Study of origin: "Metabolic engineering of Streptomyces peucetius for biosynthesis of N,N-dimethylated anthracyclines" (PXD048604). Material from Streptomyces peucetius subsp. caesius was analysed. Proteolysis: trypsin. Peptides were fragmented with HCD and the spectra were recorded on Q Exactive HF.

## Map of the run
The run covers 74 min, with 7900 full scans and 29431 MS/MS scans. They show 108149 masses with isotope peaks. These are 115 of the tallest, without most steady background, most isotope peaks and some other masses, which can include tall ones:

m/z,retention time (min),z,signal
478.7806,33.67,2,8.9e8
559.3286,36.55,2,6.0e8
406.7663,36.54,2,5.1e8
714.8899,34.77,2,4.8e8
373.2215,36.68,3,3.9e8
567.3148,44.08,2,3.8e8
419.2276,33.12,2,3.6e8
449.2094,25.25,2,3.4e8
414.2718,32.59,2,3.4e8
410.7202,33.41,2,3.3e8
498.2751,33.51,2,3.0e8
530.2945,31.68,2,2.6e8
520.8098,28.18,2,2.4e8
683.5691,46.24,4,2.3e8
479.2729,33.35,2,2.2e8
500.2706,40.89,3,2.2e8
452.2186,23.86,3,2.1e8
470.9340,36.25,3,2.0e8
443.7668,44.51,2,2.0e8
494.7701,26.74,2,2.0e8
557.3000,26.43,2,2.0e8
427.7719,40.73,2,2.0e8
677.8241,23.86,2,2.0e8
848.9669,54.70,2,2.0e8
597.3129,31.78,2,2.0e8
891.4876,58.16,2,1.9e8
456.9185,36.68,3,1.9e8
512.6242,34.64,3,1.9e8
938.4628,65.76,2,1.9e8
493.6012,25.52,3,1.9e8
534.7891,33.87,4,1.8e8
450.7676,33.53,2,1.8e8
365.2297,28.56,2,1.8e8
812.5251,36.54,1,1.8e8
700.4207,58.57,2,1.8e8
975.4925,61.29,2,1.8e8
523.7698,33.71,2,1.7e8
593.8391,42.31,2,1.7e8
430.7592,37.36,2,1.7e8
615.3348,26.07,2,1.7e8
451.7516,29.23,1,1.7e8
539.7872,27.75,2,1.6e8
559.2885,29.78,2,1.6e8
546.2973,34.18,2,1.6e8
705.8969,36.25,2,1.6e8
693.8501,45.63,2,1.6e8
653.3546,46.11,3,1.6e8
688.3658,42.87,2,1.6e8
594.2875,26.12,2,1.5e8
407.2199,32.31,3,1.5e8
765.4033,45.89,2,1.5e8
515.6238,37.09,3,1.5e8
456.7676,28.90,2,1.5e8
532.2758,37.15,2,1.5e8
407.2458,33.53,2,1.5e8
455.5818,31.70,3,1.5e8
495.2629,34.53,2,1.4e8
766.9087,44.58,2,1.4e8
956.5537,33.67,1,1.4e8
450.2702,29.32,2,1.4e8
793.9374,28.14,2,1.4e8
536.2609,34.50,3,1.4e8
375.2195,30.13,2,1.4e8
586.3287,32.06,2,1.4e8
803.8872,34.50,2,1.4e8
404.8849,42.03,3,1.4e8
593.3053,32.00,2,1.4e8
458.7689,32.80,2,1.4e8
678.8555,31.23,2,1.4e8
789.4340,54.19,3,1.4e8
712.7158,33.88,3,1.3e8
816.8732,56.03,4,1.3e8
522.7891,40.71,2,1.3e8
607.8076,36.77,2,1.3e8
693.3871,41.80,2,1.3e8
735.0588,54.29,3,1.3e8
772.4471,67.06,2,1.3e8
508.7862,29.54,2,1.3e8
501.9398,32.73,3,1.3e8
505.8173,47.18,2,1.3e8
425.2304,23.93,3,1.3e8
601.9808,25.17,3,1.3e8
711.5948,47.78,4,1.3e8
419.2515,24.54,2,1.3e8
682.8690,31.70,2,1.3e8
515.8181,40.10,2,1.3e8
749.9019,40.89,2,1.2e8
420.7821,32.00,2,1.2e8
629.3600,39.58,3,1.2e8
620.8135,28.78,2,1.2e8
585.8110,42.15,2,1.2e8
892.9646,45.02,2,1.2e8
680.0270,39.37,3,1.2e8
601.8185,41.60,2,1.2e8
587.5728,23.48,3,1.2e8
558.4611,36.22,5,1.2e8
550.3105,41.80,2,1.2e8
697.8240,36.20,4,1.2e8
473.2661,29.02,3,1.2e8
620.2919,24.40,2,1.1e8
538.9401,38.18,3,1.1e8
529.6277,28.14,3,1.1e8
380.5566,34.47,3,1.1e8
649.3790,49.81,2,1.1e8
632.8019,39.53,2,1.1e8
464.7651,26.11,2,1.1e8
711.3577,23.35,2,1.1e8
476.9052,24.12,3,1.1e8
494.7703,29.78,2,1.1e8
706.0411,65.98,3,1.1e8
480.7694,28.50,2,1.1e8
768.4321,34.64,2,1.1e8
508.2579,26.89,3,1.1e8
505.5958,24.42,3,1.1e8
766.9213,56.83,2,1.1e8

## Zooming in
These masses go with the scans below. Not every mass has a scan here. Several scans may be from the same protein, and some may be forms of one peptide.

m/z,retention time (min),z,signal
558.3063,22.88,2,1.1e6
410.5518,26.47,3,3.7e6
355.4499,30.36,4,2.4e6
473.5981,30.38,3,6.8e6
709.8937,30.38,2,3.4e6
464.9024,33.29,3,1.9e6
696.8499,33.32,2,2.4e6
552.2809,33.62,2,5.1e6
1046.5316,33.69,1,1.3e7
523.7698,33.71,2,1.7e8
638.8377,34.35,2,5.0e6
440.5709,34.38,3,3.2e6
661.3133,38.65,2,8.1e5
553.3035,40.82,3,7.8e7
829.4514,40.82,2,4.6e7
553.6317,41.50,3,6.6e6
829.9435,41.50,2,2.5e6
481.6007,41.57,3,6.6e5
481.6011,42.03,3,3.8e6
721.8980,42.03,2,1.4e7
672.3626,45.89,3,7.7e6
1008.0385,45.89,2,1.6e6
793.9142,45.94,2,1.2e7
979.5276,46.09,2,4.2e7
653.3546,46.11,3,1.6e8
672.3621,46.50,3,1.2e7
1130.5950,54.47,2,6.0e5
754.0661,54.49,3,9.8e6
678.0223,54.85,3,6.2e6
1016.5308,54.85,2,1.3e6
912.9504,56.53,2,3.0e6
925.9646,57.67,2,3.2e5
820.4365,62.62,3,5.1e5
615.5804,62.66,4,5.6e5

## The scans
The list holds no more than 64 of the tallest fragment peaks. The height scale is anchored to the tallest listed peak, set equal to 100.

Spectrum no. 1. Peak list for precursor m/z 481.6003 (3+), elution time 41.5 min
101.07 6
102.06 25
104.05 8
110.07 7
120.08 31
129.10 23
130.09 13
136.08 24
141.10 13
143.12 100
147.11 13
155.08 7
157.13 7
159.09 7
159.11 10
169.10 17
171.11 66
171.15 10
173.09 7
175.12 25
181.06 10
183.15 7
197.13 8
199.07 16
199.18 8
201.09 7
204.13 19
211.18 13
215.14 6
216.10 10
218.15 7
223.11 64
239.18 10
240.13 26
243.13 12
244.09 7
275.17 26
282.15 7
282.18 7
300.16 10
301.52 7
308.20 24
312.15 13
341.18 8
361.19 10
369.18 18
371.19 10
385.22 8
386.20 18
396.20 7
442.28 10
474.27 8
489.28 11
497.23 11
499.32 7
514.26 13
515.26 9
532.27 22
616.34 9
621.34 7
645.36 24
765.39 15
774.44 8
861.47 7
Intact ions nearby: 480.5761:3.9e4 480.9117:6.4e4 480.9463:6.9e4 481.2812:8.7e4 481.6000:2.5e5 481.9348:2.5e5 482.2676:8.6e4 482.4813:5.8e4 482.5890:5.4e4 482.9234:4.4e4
Putative peptide: AVEAVSGALLE[Carbamidomethyl]QAK (confidence 0.20); alternatively AVEAVSGALLEQAK[Carbamidomethyl] (confidence 0.10)
Same sequence; the site is what is uncertain.
From: Chaperonin GroEL (groL, A0ABY6I7C9), if the peptide is right
Fragment annotation for the first candidate:
143.12,a2
171.11,b2
102.06,immonium E
645.36,y5
129.10,y1-H2O
532.27,y4
130.09,y1-NH3
147.11,y1
514.26,y4-H2O
300.16,b3
371.19,b4
216.10,int SGA
218.15,y2
282.15,b3-H2O
101.07,immonium Q

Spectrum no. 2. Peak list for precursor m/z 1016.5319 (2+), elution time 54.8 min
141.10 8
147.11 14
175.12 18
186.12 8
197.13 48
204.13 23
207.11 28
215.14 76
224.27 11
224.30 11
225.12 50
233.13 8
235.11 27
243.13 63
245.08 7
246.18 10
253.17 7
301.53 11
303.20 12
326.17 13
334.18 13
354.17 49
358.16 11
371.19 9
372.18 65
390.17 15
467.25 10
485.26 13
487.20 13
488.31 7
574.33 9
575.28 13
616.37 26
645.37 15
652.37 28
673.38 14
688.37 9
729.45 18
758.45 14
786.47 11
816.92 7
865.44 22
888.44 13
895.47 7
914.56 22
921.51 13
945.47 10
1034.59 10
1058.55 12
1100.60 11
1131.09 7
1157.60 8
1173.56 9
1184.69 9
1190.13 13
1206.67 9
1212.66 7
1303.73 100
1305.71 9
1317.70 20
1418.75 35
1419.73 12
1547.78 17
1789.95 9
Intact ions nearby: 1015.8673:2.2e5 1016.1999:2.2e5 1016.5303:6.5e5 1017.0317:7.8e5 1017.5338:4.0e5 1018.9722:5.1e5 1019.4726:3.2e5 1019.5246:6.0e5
Putative peptide: EIELEDPYEKIGAELVK[Carbamidomethyl] (confidence 0.40); alternatively EIELEDPYEK[Carbamidomethyl]IGAELVK (confidence 0.30)
Same sequence; the site is what is uncertain.
From: Chaperonin GroEL (groL, A0ABY6I7C9), if the peptide is right
Fragment annotation for the first candidate:
1303.73,y11
215.14,a2
372.18,b3
243.13,b2
225.12,b2-H2O
354.17,b3-H2O
1418.75,y12
652.37,y11 2+
616.37,y5
204.13,y1
914.56,y8
865.44,b15 2+
1547.78,y13
390.17,int PYE
673.38,y6
485.26,b4
487.20,int ELED
303.20,y2
786.47,y7
358.16,int LED
467.25,b4-H2O
371.19,int IGAE
1789.95,y15
1206.67,y10
186.12,y1-H2O
895.47,y15 2+
245.08,int ED

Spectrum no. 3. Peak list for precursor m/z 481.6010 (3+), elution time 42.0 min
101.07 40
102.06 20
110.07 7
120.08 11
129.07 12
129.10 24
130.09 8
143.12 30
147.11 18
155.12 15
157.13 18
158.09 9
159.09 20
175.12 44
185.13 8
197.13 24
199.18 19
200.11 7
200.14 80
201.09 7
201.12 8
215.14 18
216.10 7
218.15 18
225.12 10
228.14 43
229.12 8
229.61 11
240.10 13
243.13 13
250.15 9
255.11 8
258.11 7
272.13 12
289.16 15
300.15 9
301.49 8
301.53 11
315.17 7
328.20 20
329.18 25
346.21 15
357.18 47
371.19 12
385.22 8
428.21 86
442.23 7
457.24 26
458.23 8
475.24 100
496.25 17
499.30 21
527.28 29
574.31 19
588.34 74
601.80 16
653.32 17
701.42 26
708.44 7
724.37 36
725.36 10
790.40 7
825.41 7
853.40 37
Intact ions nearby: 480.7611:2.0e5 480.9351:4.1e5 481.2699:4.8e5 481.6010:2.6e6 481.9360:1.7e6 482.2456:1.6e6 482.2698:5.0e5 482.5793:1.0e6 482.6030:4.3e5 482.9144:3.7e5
Putative peptide: [Carbamidomethyl]-AVEAVSGALLEQAK (confidence 0.90)
From: Chaperonin GroEL (groL, A0ABY6I7C9)
Fragment annotation:
475.24,y4
428.21,b4
200.14,a2
588.34,y5
357.18,b3
228.14,b2
101.07,a1
724.37,b8-H2O
527.28,b5
457.24,y4-H2O
701.42,y6
329.18,a3
129.10,y1-H2O
328.20,y3-H2O
102.06,immonium E
218.15,y2
157.13,int AL-CO
147.11,y1
215.14,int LE-CO
653.32,b7-H2O
346.21,y3
243.13,int LE
240.10,int EQ-H2O
371.19,int LEQ
129.07,b1
229.61,y4-NH3 2+
225.12,int LE-H2O
300.15,int VEA
130.09,y1-NH3
229.12,int VE
201.12,y2-NH3
185.13,int AL
458.23,y4-NH3
201.09,int EA
258.11,int EQ
442.23,int LEQA
216.10,int SGA
315.17,int AVSG

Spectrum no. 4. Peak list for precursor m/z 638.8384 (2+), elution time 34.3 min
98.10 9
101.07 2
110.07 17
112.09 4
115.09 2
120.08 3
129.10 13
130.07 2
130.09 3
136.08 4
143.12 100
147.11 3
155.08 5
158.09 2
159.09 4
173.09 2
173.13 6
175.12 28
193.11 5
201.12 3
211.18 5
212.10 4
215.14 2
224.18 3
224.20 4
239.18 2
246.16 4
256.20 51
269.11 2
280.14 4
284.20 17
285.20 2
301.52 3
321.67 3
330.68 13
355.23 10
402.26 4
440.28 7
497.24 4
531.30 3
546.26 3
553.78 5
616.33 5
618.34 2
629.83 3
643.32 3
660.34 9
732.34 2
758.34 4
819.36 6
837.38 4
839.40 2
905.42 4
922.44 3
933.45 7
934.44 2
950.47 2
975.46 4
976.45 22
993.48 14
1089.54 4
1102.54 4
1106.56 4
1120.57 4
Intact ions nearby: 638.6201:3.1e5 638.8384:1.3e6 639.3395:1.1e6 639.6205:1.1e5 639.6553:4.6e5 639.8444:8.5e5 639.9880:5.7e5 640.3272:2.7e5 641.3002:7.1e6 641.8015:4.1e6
Putative peptide: [Carbamidomethyl]-IIAFDEEARR (confidence 0.85)
From: Chaperonin GroEL (groL, A0ABY6I7C9)
Fragment annotation:
143.12,a1
256.20,a2
175.12,y1
976.45,y8-NH3
284.20,b2
993.48,y8
330.68,y5 2+
355.23,b3
660.34,y5
553.78,y9 2+
1102.54,b9
402.26,y3
1106.56,y9
1089.54,y9-NH3
905.42,y7-NH3
497.24,y8 2+
975.46,y8-H2O
758.34,y6-NH3
112.09,immonium R-NH3
629.83,prec-H2O 2+
922.44,y7
120.08,immonium F
643.32,y5-NH3
321.67,y5-H2O 2+
531.30,y4
158.09,y1-NH3

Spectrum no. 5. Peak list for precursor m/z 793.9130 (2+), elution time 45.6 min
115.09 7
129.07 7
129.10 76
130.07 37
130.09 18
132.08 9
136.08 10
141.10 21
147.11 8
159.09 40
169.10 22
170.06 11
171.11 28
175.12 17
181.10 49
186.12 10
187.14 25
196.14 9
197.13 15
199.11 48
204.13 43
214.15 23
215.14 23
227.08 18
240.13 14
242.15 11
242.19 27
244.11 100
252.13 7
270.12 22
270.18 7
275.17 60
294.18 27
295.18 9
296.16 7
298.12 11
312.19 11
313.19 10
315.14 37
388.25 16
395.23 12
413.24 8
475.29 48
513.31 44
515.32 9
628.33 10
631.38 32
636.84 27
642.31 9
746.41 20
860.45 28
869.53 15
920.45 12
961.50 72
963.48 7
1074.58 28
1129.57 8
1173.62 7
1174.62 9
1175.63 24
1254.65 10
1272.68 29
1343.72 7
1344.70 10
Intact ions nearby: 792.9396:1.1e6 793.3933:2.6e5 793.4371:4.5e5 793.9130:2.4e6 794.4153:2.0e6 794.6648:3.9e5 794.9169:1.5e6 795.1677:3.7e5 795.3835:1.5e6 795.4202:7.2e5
Putative peptide: not identified

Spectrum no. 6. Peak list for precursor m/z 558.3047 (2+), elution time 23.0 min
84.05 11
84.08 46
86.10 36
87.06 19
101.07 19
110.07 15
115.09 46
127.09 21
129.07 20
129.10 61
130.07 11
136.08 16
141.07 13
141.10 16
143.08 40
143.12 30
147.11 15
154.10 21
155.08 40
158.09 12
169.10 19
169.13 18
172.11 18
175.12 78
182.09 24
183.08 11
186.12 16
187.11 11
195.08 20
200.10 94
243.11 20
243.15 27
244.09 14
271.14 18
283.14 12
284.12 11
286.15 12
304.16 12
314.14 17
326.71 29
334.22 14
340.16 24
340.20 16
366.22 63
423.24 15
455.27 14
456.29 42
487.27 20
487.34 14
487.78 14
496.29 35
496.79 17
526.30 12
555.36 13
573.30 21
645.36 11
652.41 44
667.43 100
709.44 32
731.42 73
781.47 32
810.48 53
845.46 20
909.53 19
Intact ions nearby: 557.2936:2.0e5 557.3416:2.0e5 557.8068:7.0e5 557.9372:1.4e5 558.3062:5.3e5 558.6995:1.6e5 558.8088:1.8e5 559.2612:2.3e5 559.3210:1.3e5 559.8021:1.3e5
Putative peptide: AAGANPM[Oxidation]ALKR (confidence 0.99)
From: Chaperonin GroEL (groL, A0ABY6I7C9)
Fragment annotation:
667.43,y6-CH4SO
200.10,b3
175.12,y1
731.42,y6
366.22,y6 2+
84.08,immonium K-NH3
115.09,a2
143.08,b2
86.10,immonium L/I
781.47,y7-CH4SO
243.15,a4
340.16,int GANP
182.09,b3-H2O
845.46,y7
487.27,y9 2+
243.11,int GAN
87.06,immonium N
909.53,y9-CH4SO
271.14,b4
172.11,a3
314.14,int AGAN
423.24,y7 2+
334.22,y6-CH4SO 2+
455.27,y9-CH4SO 2+
487.34,y4
283.14,int ANP
526.30,prec-CH4SO 2+
158.09,y1-NH3

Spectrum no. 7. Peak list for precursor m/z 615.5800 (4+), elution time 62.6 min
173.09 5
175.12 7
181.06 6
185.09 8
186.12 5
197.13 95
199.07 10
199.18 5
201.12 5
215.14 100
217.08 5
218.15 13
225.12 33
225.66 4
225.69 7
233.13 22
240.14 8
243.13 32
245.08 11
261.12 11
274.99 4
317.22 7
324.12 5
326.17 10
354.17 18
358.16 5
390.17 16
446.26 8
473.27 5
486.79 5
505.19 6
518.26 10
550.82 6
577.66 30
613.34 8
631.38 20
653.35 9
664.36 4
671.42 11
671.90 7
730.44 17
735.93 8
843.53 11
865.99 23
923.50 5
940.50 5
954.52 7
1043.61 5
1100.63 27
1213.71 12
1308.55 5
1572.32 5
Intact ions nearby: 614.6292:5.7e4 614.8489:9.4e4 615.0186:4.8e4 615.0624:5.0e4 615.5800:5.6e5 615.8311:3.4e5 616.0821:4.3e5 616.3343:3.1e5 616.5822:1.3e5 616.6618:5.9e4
Putative peptide: EIELEDPYEKIGAELVK[Carbamidomethyl]EVAK (confidence 0.90)
From: Chaperonin GroEL (groL, A0ABY6I7C9)
Fragment annotation:
215.14,a2
225.12,b2-H2O
243.13,b2
577.66,y15 3+
1100.63,y10
865.99,y15 2+
233.13,int PY-CO
631.38,y5
354.17,b3-H2O
730.44,y6
390.17,int PYE
218.15,y2
1213.71,y11
843.53,y7
261.12,int PY
671.42,y12 2+
245.08,int ED
518.26,int PYEK
446.26,y4
735.93,y13 2+
317.22,y3
550.82,y10 2+
505.19,int EDPY
1043.61,y9
217.08,int ED-CO
201.12,y2-NH3
923.50,y16 2+
486.79,y8 2+

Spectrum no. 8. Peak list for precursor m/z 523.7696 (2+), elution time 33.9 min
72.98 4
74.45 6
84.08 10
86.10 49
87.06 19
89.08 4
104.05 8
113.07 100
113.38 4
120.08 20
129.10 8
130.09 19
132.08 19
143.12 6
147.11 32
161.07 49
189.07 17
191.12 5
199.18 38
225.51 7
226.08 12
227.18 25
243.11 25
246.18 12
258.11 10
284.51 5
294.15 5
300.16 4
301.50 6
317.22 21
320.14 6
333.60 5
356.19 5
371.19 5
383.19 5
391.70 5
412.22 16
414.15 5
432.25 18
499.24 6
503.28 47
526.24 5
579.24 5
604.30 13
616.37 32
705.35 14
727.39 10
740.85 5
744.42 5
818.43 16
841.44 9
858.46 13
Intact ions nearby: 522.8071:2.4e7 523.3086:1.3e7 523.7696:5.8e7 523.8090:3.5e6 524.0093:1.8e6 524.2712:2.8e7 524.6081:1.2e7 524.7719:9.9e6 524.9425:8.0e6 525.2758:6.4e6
Putative peptide: GMNQLADAVK (confidence 0.99)
From: Chaperonin GroEL (groL, A0ABY6I7C9)
Fragment annotation:
161.07,a2
86.10,immonium L/I
503.28,y5
616.37,y6
147.11,y1
243.11,int NQ
317.22,y3
87.06,immonium N
130.09,y1-NH3
432.25,y4
189.07,b2
858.46,y8
246.18,y2
258.11,int ADA
84.08,immonium K-NH3
727.39,y7-NH3
841.44,y8-NH3
104.05,immonium M
129.10,y1-H2O
744.42,y7
414.15,b4-NH3
356.19,int NQL
371.19,int LADA
300.16,int LAD

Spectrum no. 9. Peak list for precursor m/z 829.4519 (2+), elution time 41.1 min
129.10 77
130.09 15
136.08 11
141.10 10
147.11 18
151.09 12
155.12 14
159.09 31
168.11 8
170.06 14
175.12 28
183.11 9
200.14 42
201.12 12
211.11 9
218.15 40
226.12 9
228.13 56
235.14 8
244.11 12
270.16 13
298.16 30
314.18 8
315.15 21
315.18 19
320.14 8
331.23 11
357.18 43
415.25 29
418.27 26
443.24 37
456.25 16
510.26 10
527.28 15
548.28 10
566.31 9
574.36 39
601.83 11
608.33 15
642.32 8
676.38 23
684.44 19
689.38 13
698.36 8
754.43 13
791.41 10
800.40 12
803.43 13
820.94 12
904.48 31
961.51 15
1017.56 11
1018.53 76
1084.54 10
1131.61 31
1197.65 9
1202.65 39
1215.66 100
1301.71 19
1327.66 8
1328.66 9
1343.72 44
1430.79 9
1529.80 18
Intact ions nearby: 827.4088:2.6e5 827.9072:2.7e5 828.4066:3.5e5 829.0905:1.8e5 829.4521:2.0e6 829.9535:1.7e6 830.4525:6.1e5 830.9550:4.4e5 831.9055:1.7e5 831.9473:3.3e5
Putative peptide: KWGAPTITNDGVSIAK (confidence 0.99)
From: Chaperonin GroEL (groL, A0ABY6I7C9)
Fragment annotation:
1215.66,y12
129.10,y1-H2O
1343.72,y14
200.14,y2-H2O
218.15,y2
574.36,y6
443.24,b4
159.09,immonium W
904.48,y9
298.16,b2-NH3
415.25,a4
418.27,y4
315.15,int WGA
315.18,b2
147.11,y1
1529.80,y15
527.28,int PTITN
130.09,y1-NH3
608.33,y12 2+
803.43,y8
754.43,b7
689.38,y7
820.94,prec-NH3 2+
244.11,int WG
201.12,y2-NH3
331.23,y3
1017.56,y10
1084.54,b10
226.12,int GAP
1328.66,b13 M+1
1197.65,y12-H2O
1327.66,b13

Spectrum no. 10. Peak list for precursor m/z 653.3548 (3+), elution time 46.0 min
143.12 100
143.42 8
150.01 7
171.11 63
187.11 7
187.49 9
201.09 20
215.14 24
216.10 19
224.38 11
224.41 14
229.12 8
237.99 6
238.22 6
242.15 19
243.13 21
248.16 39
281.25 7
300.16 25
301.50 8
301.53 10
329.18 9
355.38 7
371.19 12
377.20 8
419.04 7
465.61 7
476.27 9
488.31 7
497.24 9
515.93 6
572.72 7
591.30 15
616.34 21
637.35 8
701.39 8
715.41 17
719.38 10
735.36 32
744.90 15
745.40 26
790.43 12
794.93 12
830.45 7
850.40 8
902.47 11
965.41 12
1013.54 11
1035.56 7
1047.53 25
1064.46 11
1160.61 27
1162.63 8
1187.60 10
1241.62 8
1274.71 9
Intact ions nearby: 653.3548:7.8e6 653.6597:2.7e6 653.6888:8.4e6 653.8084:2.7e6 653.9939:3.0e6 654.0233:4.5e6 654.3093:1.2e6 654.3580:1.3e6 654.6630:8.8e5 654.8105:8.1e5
Putative peptide: AVEAVSGALLEQAKDVETK (confidence 0.99)
From: Chaperonin GroEL (groL, A0ABY6I7C9)
Fragment annotation:
143.12,a2
171.11,b2
248.16,y2
1160.61,y10
745.40,y14 2+ M+1
300.16,b3
1047.53,y9
215.14,int LE-CO
243.13,int LE
201.09,int EA
216.10,int SGA
744.90,y14 2+
591.30,y5
371.19,b4
790.43,y7
719.38,y6
476.27,y4
329.18,int SGAL
229.12,int VE
701.39,y13 2+
377.20,y3
637.35,y11 2+
187.11,int VS
Apparently also in the isolation window: AVAVGC[Carbamidomethyl]DVSDAAQVEAAVAR (3+, m/z 653.66): b3 242.15, y6 616.34, y7 715.41, y12 1187.60

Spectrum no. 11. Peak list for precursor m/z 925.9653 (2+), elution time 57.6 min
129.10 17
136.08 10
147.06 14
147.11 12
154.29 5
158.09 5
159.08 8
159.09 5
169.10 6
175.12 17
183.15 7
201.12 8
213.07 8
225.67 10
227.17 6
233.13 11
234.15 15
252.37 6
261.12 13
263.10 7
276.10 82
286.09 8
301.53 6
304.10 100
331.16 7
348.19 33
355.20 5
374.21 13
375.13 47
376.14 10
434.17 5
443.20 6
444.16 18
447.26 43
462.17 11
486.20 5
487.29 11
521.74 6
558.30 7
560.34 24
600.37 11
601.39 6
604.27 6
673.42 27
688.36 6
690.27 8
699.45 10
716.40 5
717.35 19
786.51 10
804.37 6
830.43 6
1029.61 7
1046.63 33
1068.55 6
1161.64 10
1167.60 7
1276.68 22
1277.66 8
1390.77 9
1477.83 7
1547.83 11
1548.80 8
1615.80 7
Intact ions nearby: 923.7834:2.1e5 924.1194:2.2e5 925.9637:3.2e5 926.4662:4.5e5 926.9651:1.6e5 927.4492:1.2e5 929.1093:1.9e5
Putative peptide: [Carbamyl]-MEASLDDPYILIVNSK (confidence 0.85)
From: Chaperonin GroEL (groL, A0ABY6I7C9)
Fragment annotation:
304.10,b2
276.10,a2
375.13,b3
447.26,y4
1046.63,y9
348.19,y3
673.42,y6
560.34,y5
1276.68,y11
444.16,b4-H2O
129.10,y1-H2O
234.15,y2
147.06,a1
261.12,int PY
374.21,int PYI
147.11,y1
233.13,int PY-CO
462.17,b4
1547.83,y14
136.08,immonium Y
786.51,y7
699.45,int PYILIV
286.09,b2-H2O
690.27,b6
201.12,int SL
159.08,int AS
1029.61,y9-NH3
331.16,y3-NH3
227.17,int IL
830.43,y15-NH3 2+
434.17,a4

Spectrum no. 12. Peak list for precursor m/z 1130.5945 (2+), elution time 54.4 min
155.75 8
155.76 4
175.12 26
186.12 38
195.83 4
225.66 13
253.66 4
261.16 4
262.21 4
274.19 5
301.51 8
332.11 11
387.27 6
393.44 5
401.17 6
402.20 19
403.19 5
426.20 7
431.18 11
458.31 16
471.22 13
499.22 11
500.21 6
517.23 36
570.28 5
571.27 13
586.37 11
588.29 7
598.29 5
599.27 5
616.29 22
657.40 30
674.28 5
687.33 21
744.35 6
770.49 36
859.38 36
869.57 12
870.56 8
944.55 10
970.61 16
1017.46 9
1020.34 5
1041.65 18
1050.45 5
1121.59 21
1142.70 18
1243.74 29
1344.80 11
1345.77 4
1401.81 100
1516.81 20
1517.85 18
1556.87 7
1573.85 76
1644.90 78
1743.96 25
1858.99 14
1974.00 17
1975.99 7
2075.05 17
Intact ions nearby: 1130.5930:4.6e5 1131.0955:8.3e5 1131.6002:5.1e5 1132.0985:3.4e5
Putative peptide: [Carbamidomethyl]-KTDDVAGDGTTTATVLAQALVR (confidence 0.90)
From: Chaperonin GroEL (groL, A0ABY6I7C9)
Fragment annotation:
1401.81,y14
1644.90,y17
1573.85,y16
186.12,b1
859.38,b8
770.49,y7
517.23,b4
657.40,y6
1243.74,y12
175.12,y1
1743.96,y18
616.29,b5
1121.59,prec-H2O 2+
687.33,b6
1516.81,y15
402.20,b3
1041.65,y10
1142.70,y11
2075.05,y21
1974.00,y20
458.31,y4
970.61,y9
1858.99,y19
869.57,y8
332.11,int TDD
431.18,int TDDV
1344.80,y13
499.22,b4-H2O
586.37,y5
1017.46,b10
401.17,int DDVA
744.35,b7
387.27,y3
599.27,b5-NH3
274.19,y2
598.29,b5-H2O

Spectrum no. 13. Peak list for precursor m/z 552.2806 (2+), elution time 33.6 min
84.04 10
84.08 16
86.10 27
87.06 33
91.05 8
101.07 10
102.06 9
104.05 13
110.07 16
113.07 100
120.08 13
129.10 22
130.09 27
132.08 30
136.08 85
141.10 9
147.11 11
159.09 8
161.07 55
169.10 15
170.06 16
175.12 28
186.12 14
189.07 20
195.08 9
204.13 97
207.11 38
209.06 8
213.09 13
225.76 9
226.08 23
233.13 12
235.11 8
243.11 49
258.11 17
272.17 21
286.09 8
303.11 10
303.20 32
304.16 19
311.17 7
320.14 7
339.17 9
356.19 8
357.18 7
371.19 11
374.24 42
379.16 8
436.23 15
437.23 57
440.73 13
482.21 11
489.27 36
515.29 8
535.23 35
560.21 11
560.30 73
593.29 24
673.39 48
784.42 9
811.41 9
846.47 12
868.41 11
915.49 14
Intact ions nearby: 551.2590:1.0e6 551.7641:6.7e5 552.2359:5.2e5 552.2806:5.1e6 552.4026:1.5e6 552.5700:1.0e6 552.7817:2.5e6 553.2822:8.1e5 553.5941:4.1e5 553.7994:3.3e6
Putative peptide: unidentified

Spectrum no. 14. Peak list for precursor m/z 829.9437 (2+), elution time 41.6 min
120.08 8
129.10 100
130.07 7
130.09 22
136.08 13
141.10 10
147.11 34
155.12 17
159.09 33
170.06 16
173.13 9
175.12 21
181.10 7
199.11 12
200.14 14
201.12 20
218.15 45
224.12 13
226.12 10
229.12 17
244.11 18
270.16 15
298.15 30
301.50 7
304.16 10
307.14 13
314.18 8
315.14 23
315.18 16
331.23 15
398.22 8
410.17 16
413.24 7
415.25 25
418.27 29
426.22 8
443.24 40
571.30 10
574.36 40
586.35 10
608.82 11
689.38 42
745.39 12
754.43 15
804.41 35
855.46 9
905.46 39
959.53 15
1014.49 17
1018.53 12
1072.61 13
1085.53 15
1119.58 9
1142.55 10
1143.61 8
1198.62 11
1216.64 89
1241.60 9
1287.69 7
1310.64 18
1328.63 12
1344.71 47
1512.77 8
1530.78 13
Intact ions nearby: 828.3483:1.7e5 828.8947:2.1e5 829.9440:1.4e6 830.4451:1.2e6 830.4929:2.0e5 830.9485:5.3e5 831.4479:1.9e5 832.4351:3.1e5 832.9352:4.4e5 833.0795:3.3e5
Against scan 9, the neutral mass is about 0.98 Da heavier. Recurring here: that scan's b4, b7, y1, y2, y3, y4, y6 and y7. Shifted by that mass: scan 9's b10 to 1085.53, y8 to 804.41, y9 to 905.46, y10 to 1018.53, y12 to 1216.64.
Putative peptide: KWGAPTITN[Deamidated]DGVSIAK (confidence 0.99)
From: Chaperonin GroEL (groL, A0ABY6I7C9)
Fragment annotation:
129.10,y1-H2O
1216.64,y12
1344.71,y14
218.15,y2
689.38,y7
574.36,y6
443.24,b4
905.46,y9
804.41,y8
147.11,y1
159.09,immonium W
298.15,b2-NH3
418.27,y4
415.25,a4
315.14,int WGA
130.09,y1-NH3
201.12,y2-NH3
244.11,int WG
1310.64,b13-H2O
315.18,b2
754.43,b7
331.23,y3
1085.53,b10
200.14,y2-H2O
1530.78,y15
1018.53,y10
199.11,int PT
608.82,y12 2+
1198.62,y12-H2O
226.12,int GAP
1142.55,b11
1119.58,y11
426.22,b4-NH3
1512.77,b15
413.24,int PTIT
181.10,int PT-H2O
1287.69,y13

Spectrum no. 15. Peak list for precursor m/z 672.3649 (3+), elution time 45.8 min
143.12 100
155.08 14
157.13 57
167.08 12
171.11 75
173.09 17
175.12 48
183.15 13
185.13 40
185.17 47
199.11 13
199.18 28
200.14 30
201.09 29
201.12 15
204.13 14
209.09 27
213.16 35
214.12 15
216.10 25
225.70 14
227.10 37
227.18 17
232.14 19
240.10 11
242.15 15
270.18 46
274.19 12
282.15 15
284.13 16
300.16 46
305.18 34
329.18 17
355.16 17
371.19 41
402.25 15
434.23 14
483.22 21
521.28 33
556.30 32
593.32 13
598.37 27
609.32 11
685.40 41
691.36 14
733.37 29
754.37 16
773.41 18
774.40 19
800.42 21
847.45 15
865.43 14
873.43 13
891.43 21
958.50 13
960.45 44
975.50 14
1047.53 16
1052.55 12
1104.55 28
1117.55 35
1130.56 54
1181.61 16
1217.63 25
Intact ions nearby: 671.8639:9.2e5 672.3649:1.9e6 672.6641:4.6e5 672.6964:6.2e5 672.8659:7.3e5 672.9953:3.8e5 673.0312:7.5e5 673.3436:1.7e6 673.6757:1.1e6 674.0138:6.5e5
Putative peptide: unassigned

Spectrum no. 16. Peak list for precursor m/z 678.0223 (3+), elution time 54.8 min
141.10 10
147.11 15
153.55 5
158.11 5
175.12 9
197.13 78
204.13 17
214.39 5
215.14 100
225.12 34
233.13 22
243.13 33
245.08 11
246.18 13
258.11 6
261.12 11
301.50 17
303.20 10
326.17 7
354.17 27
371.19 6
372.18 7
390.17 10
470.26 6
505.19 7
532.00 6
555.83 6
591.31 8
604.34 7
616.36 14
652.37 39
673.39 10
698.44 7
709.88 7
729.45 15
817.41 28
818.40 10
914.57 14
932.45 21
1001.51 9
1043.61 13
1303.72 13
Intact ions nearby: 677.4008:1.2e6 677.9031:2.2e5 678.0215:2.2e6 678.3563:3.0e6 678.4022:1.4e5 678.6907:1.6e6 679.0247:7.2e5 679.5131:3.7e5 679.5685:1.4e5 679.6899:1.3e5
Compared with scan 7, the neutral mass is about 427.25 Da lighter. Shared peaks include that scan's b2. Moved by the same mass, divided by the ion's charge: that scan's y9 to 616.36 (y6 here), y15 2+ to 652.37 (y11 2+ here), y16 2+ to 709.88 (y12 2+ here).
Putative peptide: EIELEDPYEK[Carbamidomethyl]IGAELVK (confidence 0.70)
From: Chaperonin GroEL (groL, A0ABY6I7C9), if the peptide is right
Fragment annotation:
215.14,a2
652.37,y11 2+
225.12,b2-H2O
243.13,b2
354.17,b3-H2O
233.13,int PY-CO
147.11,y1
729.45,y7
616.36,y6
914.57,y8
1043.61,y9
1303.72,y11
246.18,y2
261.12,int PY
245.08,int ED
390.17,int PYE
591.31,int YEK[Carbamidomethyl]I
372.18,b3
709.88,y12 2+
258.11,int GAE

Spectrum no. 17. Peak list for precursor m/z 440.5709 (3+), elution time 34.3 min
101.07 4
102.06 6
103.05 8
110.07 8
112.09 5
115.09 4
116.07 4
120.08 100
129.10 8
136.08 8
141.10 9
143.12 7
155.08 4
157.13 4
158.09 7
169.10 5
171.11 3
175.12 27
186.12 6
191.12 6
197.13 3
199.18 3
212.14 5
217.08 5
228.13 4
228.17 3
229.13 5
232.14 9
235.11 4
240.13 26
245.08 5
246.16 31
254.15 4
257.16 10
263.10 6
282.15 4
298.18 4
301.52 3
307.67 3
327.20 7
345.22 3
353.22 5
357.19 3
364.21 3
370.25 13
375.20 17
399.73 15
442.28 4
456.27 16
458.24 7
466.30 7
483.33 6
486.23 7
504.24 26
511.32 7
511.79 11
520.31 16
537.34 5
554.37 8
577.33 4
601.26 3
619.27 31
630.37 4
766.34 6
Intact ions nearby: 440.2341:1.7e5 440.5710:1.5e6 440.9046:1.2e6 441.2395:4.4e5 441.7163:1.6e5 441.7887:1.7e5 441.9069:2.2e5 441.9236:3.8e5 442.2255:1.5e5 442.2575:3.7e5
Putative peptide: [Carbamidomethyl]-AKIIAFDEEAR (confidence 0.65); alternatively AK[Carbamidomethyl]IIAFDEEAR (confidence 0.10)
Same sequence; the site is what is uncertain.
From: Chaperonin GroEL (groL, A0ABY6I7C9), if the peptide is right
Fragment annotation for the first candidate:
120.08,b2-H2O 2+
619.27,y5
246.16,y2
175.12,y1
240.13,b2-NH3
504.24,y4
375.20,y3
399.73,b7-H2O 2+
370.25,b3
257.16,b2
554.37,b5
158.09,y1-NH3
486.23,y4-H2O
466.30,b4-NH3
102.06,immonium E
263.10,int FD
483.33,b4
766.34,y6
245.08,int DE
353.22,b3-NH3
112.09,immonium R-NH3
537.34,b5-NH3
229.13,y2-NH3
217.08,int DE-CO
101.07,a1
235.11,int FD-CO
601.26,y5-H2O
357.19,y3-H2O

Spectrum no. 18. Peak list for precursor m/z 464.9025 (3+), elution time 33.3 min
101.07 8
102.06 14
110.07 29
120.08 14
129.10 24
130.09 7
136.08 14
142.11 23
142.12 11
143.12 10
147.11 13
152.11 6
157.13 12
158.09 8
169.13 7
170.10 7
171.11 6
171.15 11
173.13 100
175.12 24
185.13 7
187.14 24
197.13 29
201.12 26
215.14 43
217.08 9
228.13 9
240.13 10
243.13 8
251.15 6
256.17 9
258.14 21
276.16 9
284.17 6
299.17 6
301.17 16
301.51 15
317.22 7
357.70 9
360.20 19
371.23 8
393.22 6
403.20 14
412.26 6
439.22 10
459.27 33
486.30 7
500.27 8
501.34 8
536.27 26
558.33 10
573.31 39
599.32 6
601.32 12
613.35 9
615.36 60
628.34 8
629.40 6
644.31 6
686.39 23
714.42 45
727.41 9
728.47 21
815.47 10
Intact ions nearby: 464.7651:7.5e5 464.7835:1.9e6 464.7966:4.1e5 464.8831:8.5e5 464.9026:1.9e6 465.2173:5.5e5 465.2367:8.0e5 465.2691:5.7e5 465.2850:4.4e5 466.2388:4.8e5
Putative peptide: KEIELEDPYEK (confidence 0.90)
From: Chaperonin GroEL (groL, A0ABY6I7C9)
Fragment annotation:
536.27,y4
129.10,y1-H2O
258.14,b2
102.06,immonium E
136.08,immonium Y
147.11,y1
439.22,y3
240.13,b2-H2O
276.16,y2
613.35,b5
500.27,b4
371.23,b3
130.09,y1-NH3

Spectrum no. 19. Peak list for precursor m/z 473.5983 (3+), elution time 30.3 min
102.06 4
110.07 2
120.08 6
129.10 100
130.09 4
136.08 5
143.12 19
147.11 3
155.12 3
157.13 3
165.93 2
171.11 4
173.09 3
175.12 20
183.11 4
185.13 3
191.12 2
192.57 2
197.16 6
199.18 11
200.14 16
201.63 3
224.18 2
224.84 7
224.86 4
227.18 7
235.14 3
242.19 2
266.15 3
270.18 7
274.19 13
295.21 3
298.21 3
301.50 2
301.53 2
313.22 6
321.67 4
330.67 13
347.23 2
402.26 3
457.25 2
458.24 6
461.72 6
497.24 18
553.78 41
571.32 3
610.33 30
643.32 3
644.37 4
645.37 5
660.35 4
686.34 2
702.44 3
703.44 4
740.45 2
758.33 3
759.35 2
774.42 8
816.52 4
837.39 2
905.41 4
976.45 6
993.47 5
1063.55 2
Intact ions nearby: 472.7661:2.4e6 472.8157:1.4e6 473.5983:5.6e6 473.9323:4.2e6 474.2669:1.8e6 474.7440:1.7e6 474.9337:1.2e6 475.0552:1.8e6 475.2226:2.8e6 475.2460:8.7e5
Relative to scan 4, this peptide measures about 142.11 Da heavier. The peaks in common include scan 4's y1, y3, y5, y5 2+, y8, y8 2+ and y9 2+.
Putative peptide: AKIIAFDEEARR (confidence 0.99)
From: Chaperonin GroEL (groL, A0ABY6I7C9)
Fragment annotation:
553.78,y9 2+
610.33,y10 2+
175.12,y1
497.24,y8 2+
200.14,b2
330.67,y5 2+
199.18,int II-CO
227.18,int II
313.22,b3
120.08,immonium F
976.45,y8-NH3
461.72,y7 2+
993.47,y8
905.41,y7-NH3
183.11,b2-NH3
660.35,y5
321.67,y5-H2O 2+
102.06,immonium E
185.13,int IA
402.26,y3
157.13,int IA-CO
266.15,y4 2+
201.63,y3 2+
643.32,y5-NH3
295.21,b3-H2O
298.21,int IIA
242.19,int KI

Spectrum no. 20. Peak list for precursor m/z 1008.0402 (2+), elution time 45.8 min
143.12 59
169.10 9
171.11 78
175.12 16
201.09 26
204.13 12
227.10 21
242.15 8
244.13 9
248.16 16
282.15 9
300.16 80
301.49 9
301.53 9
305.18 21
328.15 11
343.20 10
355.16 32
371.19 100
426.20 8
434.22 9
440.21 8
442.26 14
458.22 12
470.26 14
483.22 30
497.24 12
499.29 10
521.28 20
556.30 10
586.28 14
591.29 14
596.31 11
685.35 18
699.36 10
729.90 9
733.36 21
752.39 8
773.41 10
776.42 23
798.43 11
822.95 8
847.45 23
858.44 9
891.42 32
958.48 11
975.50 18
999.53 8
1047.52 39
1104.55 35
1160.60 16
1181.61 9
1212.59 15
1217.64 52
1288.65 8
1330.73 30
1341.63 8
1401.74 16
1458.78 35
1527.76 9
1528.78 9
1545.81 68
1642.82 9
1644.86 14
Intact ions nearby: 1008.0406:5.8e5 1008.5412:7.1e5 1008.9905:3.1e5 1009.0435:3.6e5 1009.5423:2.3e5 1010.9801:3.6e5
Putative peptide: AVEAVSGALLEQAKDVETK[Carbamidomethyl] (confidence 0.35); alternatively AVEAVSGALLEQAK[Carbamidomethyl]DVETK (confidence 0.30); alternatively AVEAVSGALLEQAKDVE[Carbamidomethyl]TK (confidence 0.10)
Same sequence; the site is what is uncertain.
From: Chaperonin GroEL (groL, A0ABY6I7C9), if the peptide is right
Fragment annotation for the first candidate:
371.19,b4
300.16,b3
171.11,b2
1545.81,y14
143.12,a2
1217.64,y10
1458.78,y13
1104.55,y9
1330.73,y11
201.09,int EA
776.42,y6
847.45,y7
305.18,y2
975.50,y8
685.35,b8
1401.74,y12
1644.86,y15
470.26,b5
442.26,a5
204.13,y1
958.48,y8-NH3
798.43,b9
596.31,b7-H2O
343.20,a4
773.41,y14 2+
282.15,b3-H2O
244.13,int KD
434.22,y3
729.90,y13 2+
1528.78,y14-NH3
242.15,int GAL
822.95,y15 2+
999.53,prec-NH3 2+

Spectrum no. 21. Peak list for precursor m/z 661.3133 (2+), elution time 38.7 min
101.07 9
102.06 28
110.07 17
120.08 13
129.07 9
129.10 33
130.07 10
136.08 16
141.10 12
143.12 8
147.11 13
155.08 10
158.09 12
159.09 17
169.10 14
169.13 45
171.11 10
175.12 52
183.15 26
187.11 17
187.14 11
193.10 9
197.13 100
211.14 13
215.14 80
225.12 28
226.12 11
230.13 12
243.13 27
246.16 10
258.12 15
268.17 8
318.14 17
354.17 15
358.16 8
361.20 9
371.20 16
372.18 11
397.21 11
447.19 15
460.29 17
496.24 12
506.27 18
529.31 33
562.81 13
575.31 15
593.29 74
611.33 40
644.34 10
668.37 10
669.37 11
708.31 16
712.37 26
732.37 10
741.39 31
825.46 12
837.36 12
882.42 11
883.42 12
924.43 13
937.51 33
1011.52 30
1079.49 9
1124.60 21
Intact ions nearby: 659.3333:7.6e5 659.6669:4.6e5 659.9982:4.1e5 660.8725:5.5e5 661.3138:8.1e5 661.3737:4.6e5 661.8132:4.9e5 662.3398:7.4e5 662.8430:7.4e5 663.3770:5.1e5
Putative peptide: EIELEDPYE[Carbamidomethyl]K (confidence 0.70)
From: Chaperonin GroEL (groL, A0ABY6I7C9), if the peptide is right
Fragment annotation:
215.14,a2
593.29,y4
129.10,y1-H2O
225.12,b2-H2O
102.06,a1
243.13,b2
136.08,immonium Y
708.31,y5
354.17,b3-H2O
447.19,int PYE[Carbamidomethyl]
147.11,y1
837.36,y6
496.24,y3
372.18,b3
1079.49,y8

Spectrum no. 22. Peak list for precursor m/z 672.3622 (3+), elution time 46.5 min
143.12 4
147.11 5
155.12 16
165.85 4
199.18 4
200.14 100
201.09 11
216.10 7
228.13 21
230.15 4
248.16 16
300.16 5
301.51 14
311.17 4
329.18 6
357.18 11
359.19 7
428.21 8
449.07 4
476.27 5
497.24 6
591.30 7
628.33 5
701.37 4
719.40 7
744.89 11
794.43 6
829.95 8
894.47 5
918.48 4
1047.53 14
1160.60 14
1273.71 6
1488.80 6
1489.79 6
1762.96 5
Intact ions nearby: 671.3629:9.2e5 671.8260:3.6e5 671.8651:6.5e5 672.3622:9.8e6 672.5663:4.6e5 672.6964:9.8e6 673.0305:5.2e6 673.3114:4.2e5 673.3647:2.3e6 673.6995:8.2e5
Against scan 10, the neutral mass is about 57.02 Da heavier. Shared peaks include that scan's y2, y4, y5, y6, y9, y10, y13 2+ and y14 2+. Moved by the same mass: that scan's b2 to 228.13, b3 to 357.18, b4 to 428.21.
Putative peptide: [Carbamidomethyl]-AVEAVSGALLEQAKDVETK (confidence 0.70)
From: Chaperonin GroEL (groL, A0ABY6I7C9), if the peptide is right
Fragment annotation:
200.14,a2
228.13,b2
248.16,y2
1160.60,y10
1047.53,y9
201.09,int EA
357.18,b3
744.89,y14 2+
829.95,y16 2+
428.21,b4
591.30,y5
359.19,y3-H2O
719.40,y6
216.10,int SGA
794.43,y15 2+
329.18,a3
1488.80,y14
1273.71,y11
476.27,y4
147.11,y1
300.16,int VEA
894.47,y17 2+
918.48,y8
230.15,y2-H2O
701.37,y13 2+

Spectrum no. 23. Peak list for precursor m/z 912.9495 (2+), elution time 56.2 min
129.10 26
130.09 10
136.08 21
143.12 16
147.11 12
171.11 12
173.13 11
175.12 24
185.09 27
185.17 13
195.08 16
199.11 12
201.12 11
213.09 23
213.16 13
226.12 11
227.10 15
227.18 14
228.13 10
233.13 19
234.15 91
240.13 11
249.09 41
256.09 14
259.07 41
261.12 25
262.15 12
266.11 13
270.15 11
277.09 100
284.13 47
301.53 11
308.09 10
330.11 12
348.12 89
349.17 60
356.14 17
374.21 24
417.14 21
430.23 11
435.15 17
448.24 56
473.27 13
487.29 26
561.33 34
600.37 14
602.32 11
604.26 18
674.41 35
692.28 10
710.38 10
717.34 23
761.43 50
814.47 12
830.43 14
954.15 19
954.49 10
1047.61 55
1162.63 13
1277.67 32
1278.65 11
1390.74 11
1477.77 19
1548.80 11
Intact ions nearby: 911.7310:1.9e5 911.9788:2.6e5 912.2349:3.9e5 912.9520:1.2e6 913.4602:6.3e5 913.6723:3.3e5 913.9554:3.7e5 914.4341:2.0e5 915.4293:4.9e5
Putative peptide: M[Oxidation]EASLDDPYILIVN[Deamidated]SK (confidence 0.99)
From: Chaperonin GroEL (groL, A0ABY6I7C9)
Fragment annotation:
277.09,b2
234.15,y2
348.12,b3
349.17,y3
448.24,y4
1047.61,y9
284.13,b3-CH4SO
259.07,b2-H2O
249.09,a2
674.41,y6
561.33,y5
1277.67,y11
129.10,y1-H2O
487.29,int PYIL
261.12,int PY
374.21,int PYI
213.09,b2-CH4SO
136.08,immonium Y
417.14,b4-H2O
1477.77,y13
233.13,int PY-CO
435.15,b4
600.37,int PYILI
830.43,y15-H2O 2+
227.18,int IL
185.17,int IV-CO
213.16,int IV
1162.63,y10
330.11,b3-H2O
147.11,y1
201.12,int SL
1390.74,y12
173.13,int SL-CO
430.23,y4-H2O
1548.80,y14
130.09,y1-NH3

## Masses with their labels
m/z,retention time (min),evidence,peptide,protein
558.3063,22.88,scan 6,AAGANPM[Oxidation]ALKR,groL
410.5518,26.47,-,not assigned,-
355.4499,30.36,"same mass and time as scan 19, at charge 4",AKIIAFDEEARR,groL
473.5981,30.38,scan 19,AKIIAFDEEARR,groL
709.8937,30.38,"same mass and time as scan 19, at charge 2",AKIIAFDEEARR,groL
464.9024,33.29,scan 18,KEIELEDPYEK,groL
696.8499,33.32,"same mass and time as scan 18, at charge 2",KEIELEDPYEK,groL
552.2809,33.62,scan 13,not assigned,-
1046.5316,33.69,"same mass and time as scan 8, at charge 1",GMNQLADAVK,groL
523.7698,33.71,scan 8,GMNQLADAVK,groL
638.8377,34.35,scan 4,[Carbamidomethyl]-IIAFDEEARR,groL
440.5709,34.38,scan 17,[Carbamidomethyl]-AKIIAFDEEAR (uncertain),"groL, if the peptide is right"
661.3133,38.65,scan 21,EIELEDPYE[Carbamidomethyl]K (uncertain),"groL, if the peptide is right"
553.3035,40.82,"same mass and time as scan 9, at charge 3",KWGAPTITNDGVSIAK,groL
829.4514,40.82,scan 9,KWGAPTITNDGVSIAK,groL
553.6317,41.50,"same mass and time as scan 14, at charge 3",KWGAPTITN[Deamidated]DGVSIAK,groL
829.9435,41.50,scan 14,KWGAPTITN[Deamidated]DGVSIAK,groL
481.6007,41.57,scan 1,AVEAVSGALLE[Carbamidomethyl]QAK (only a guess),"groL, if the peptide is right"
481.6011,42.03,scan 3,[Carbamidomethyl]-AVEAVSGALLEQAK,groL
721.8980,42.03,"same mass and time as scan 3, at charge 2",[Carbamidomethyl]-AVEAVSGALLEQAK,groL
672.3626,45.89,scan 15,not assigned,-
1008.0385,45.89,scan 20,AVEAVSGALLEQAKDVETK[Carbamidomethyl] (only a guess),"groL, if the peptide is right"
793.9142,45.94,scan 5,not assigned,-
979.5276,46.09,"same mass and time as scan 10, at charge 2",AVEAVSGALLEQAKDVETK,groL
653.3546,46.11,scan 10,AVEAVSGALLEQAKDVETK,groL
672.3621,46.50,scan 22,[Carbamidomethyl]-AVEAVSGALLEQAKDVETK (uncertain),"groL, if the peptide is right"
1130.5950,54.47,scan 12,[Carbamidomethyl]-KTDDVAGDGTTTATVLAQALVR,groL
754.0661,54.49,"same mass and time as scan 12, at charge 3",[Carbamidomethyl]-KTDDVAGDGTTTATVLAQALVR,groL
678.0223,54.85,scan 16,EIELEDPYEK[Carbamidomethyl]IGAELVK (uncertain),"groL, if the peptide is right"
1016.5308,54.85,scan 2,EIELEDPYEKIGAELVK[Carbamidomethyl] (only a guess),"groL, if the peptide is right"
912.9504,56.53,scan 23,M[Oxidation]EASLDDPYILIVN[Deamidated]SK,groL
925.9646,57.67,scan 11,[Carbamyl]-MEASLDDPYILIVNSK,groL
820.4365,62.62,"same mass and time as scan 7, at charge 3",EIELEDPYEKIGAELVK[Carbamidomethyl]EVAK,groL
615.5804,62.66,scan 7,EIELEDPYEKIGAELVK[Carbamidomethyl]EVAK,groL

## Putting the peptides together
- Scans 3, 4, 6, 7, 8, 9, 10, 11, 12, 14, 18, 19 and 23: 11 peptides of Chaperonin GroEL (groL, A0ABY6I7C9). These scans cover residues 2-13, 18-27, 42-100, 107-117, 122-140 and 209-224 of its 540 residues. Scans 1, 2, 16, 17, 20, 21 and 22 may belong here too.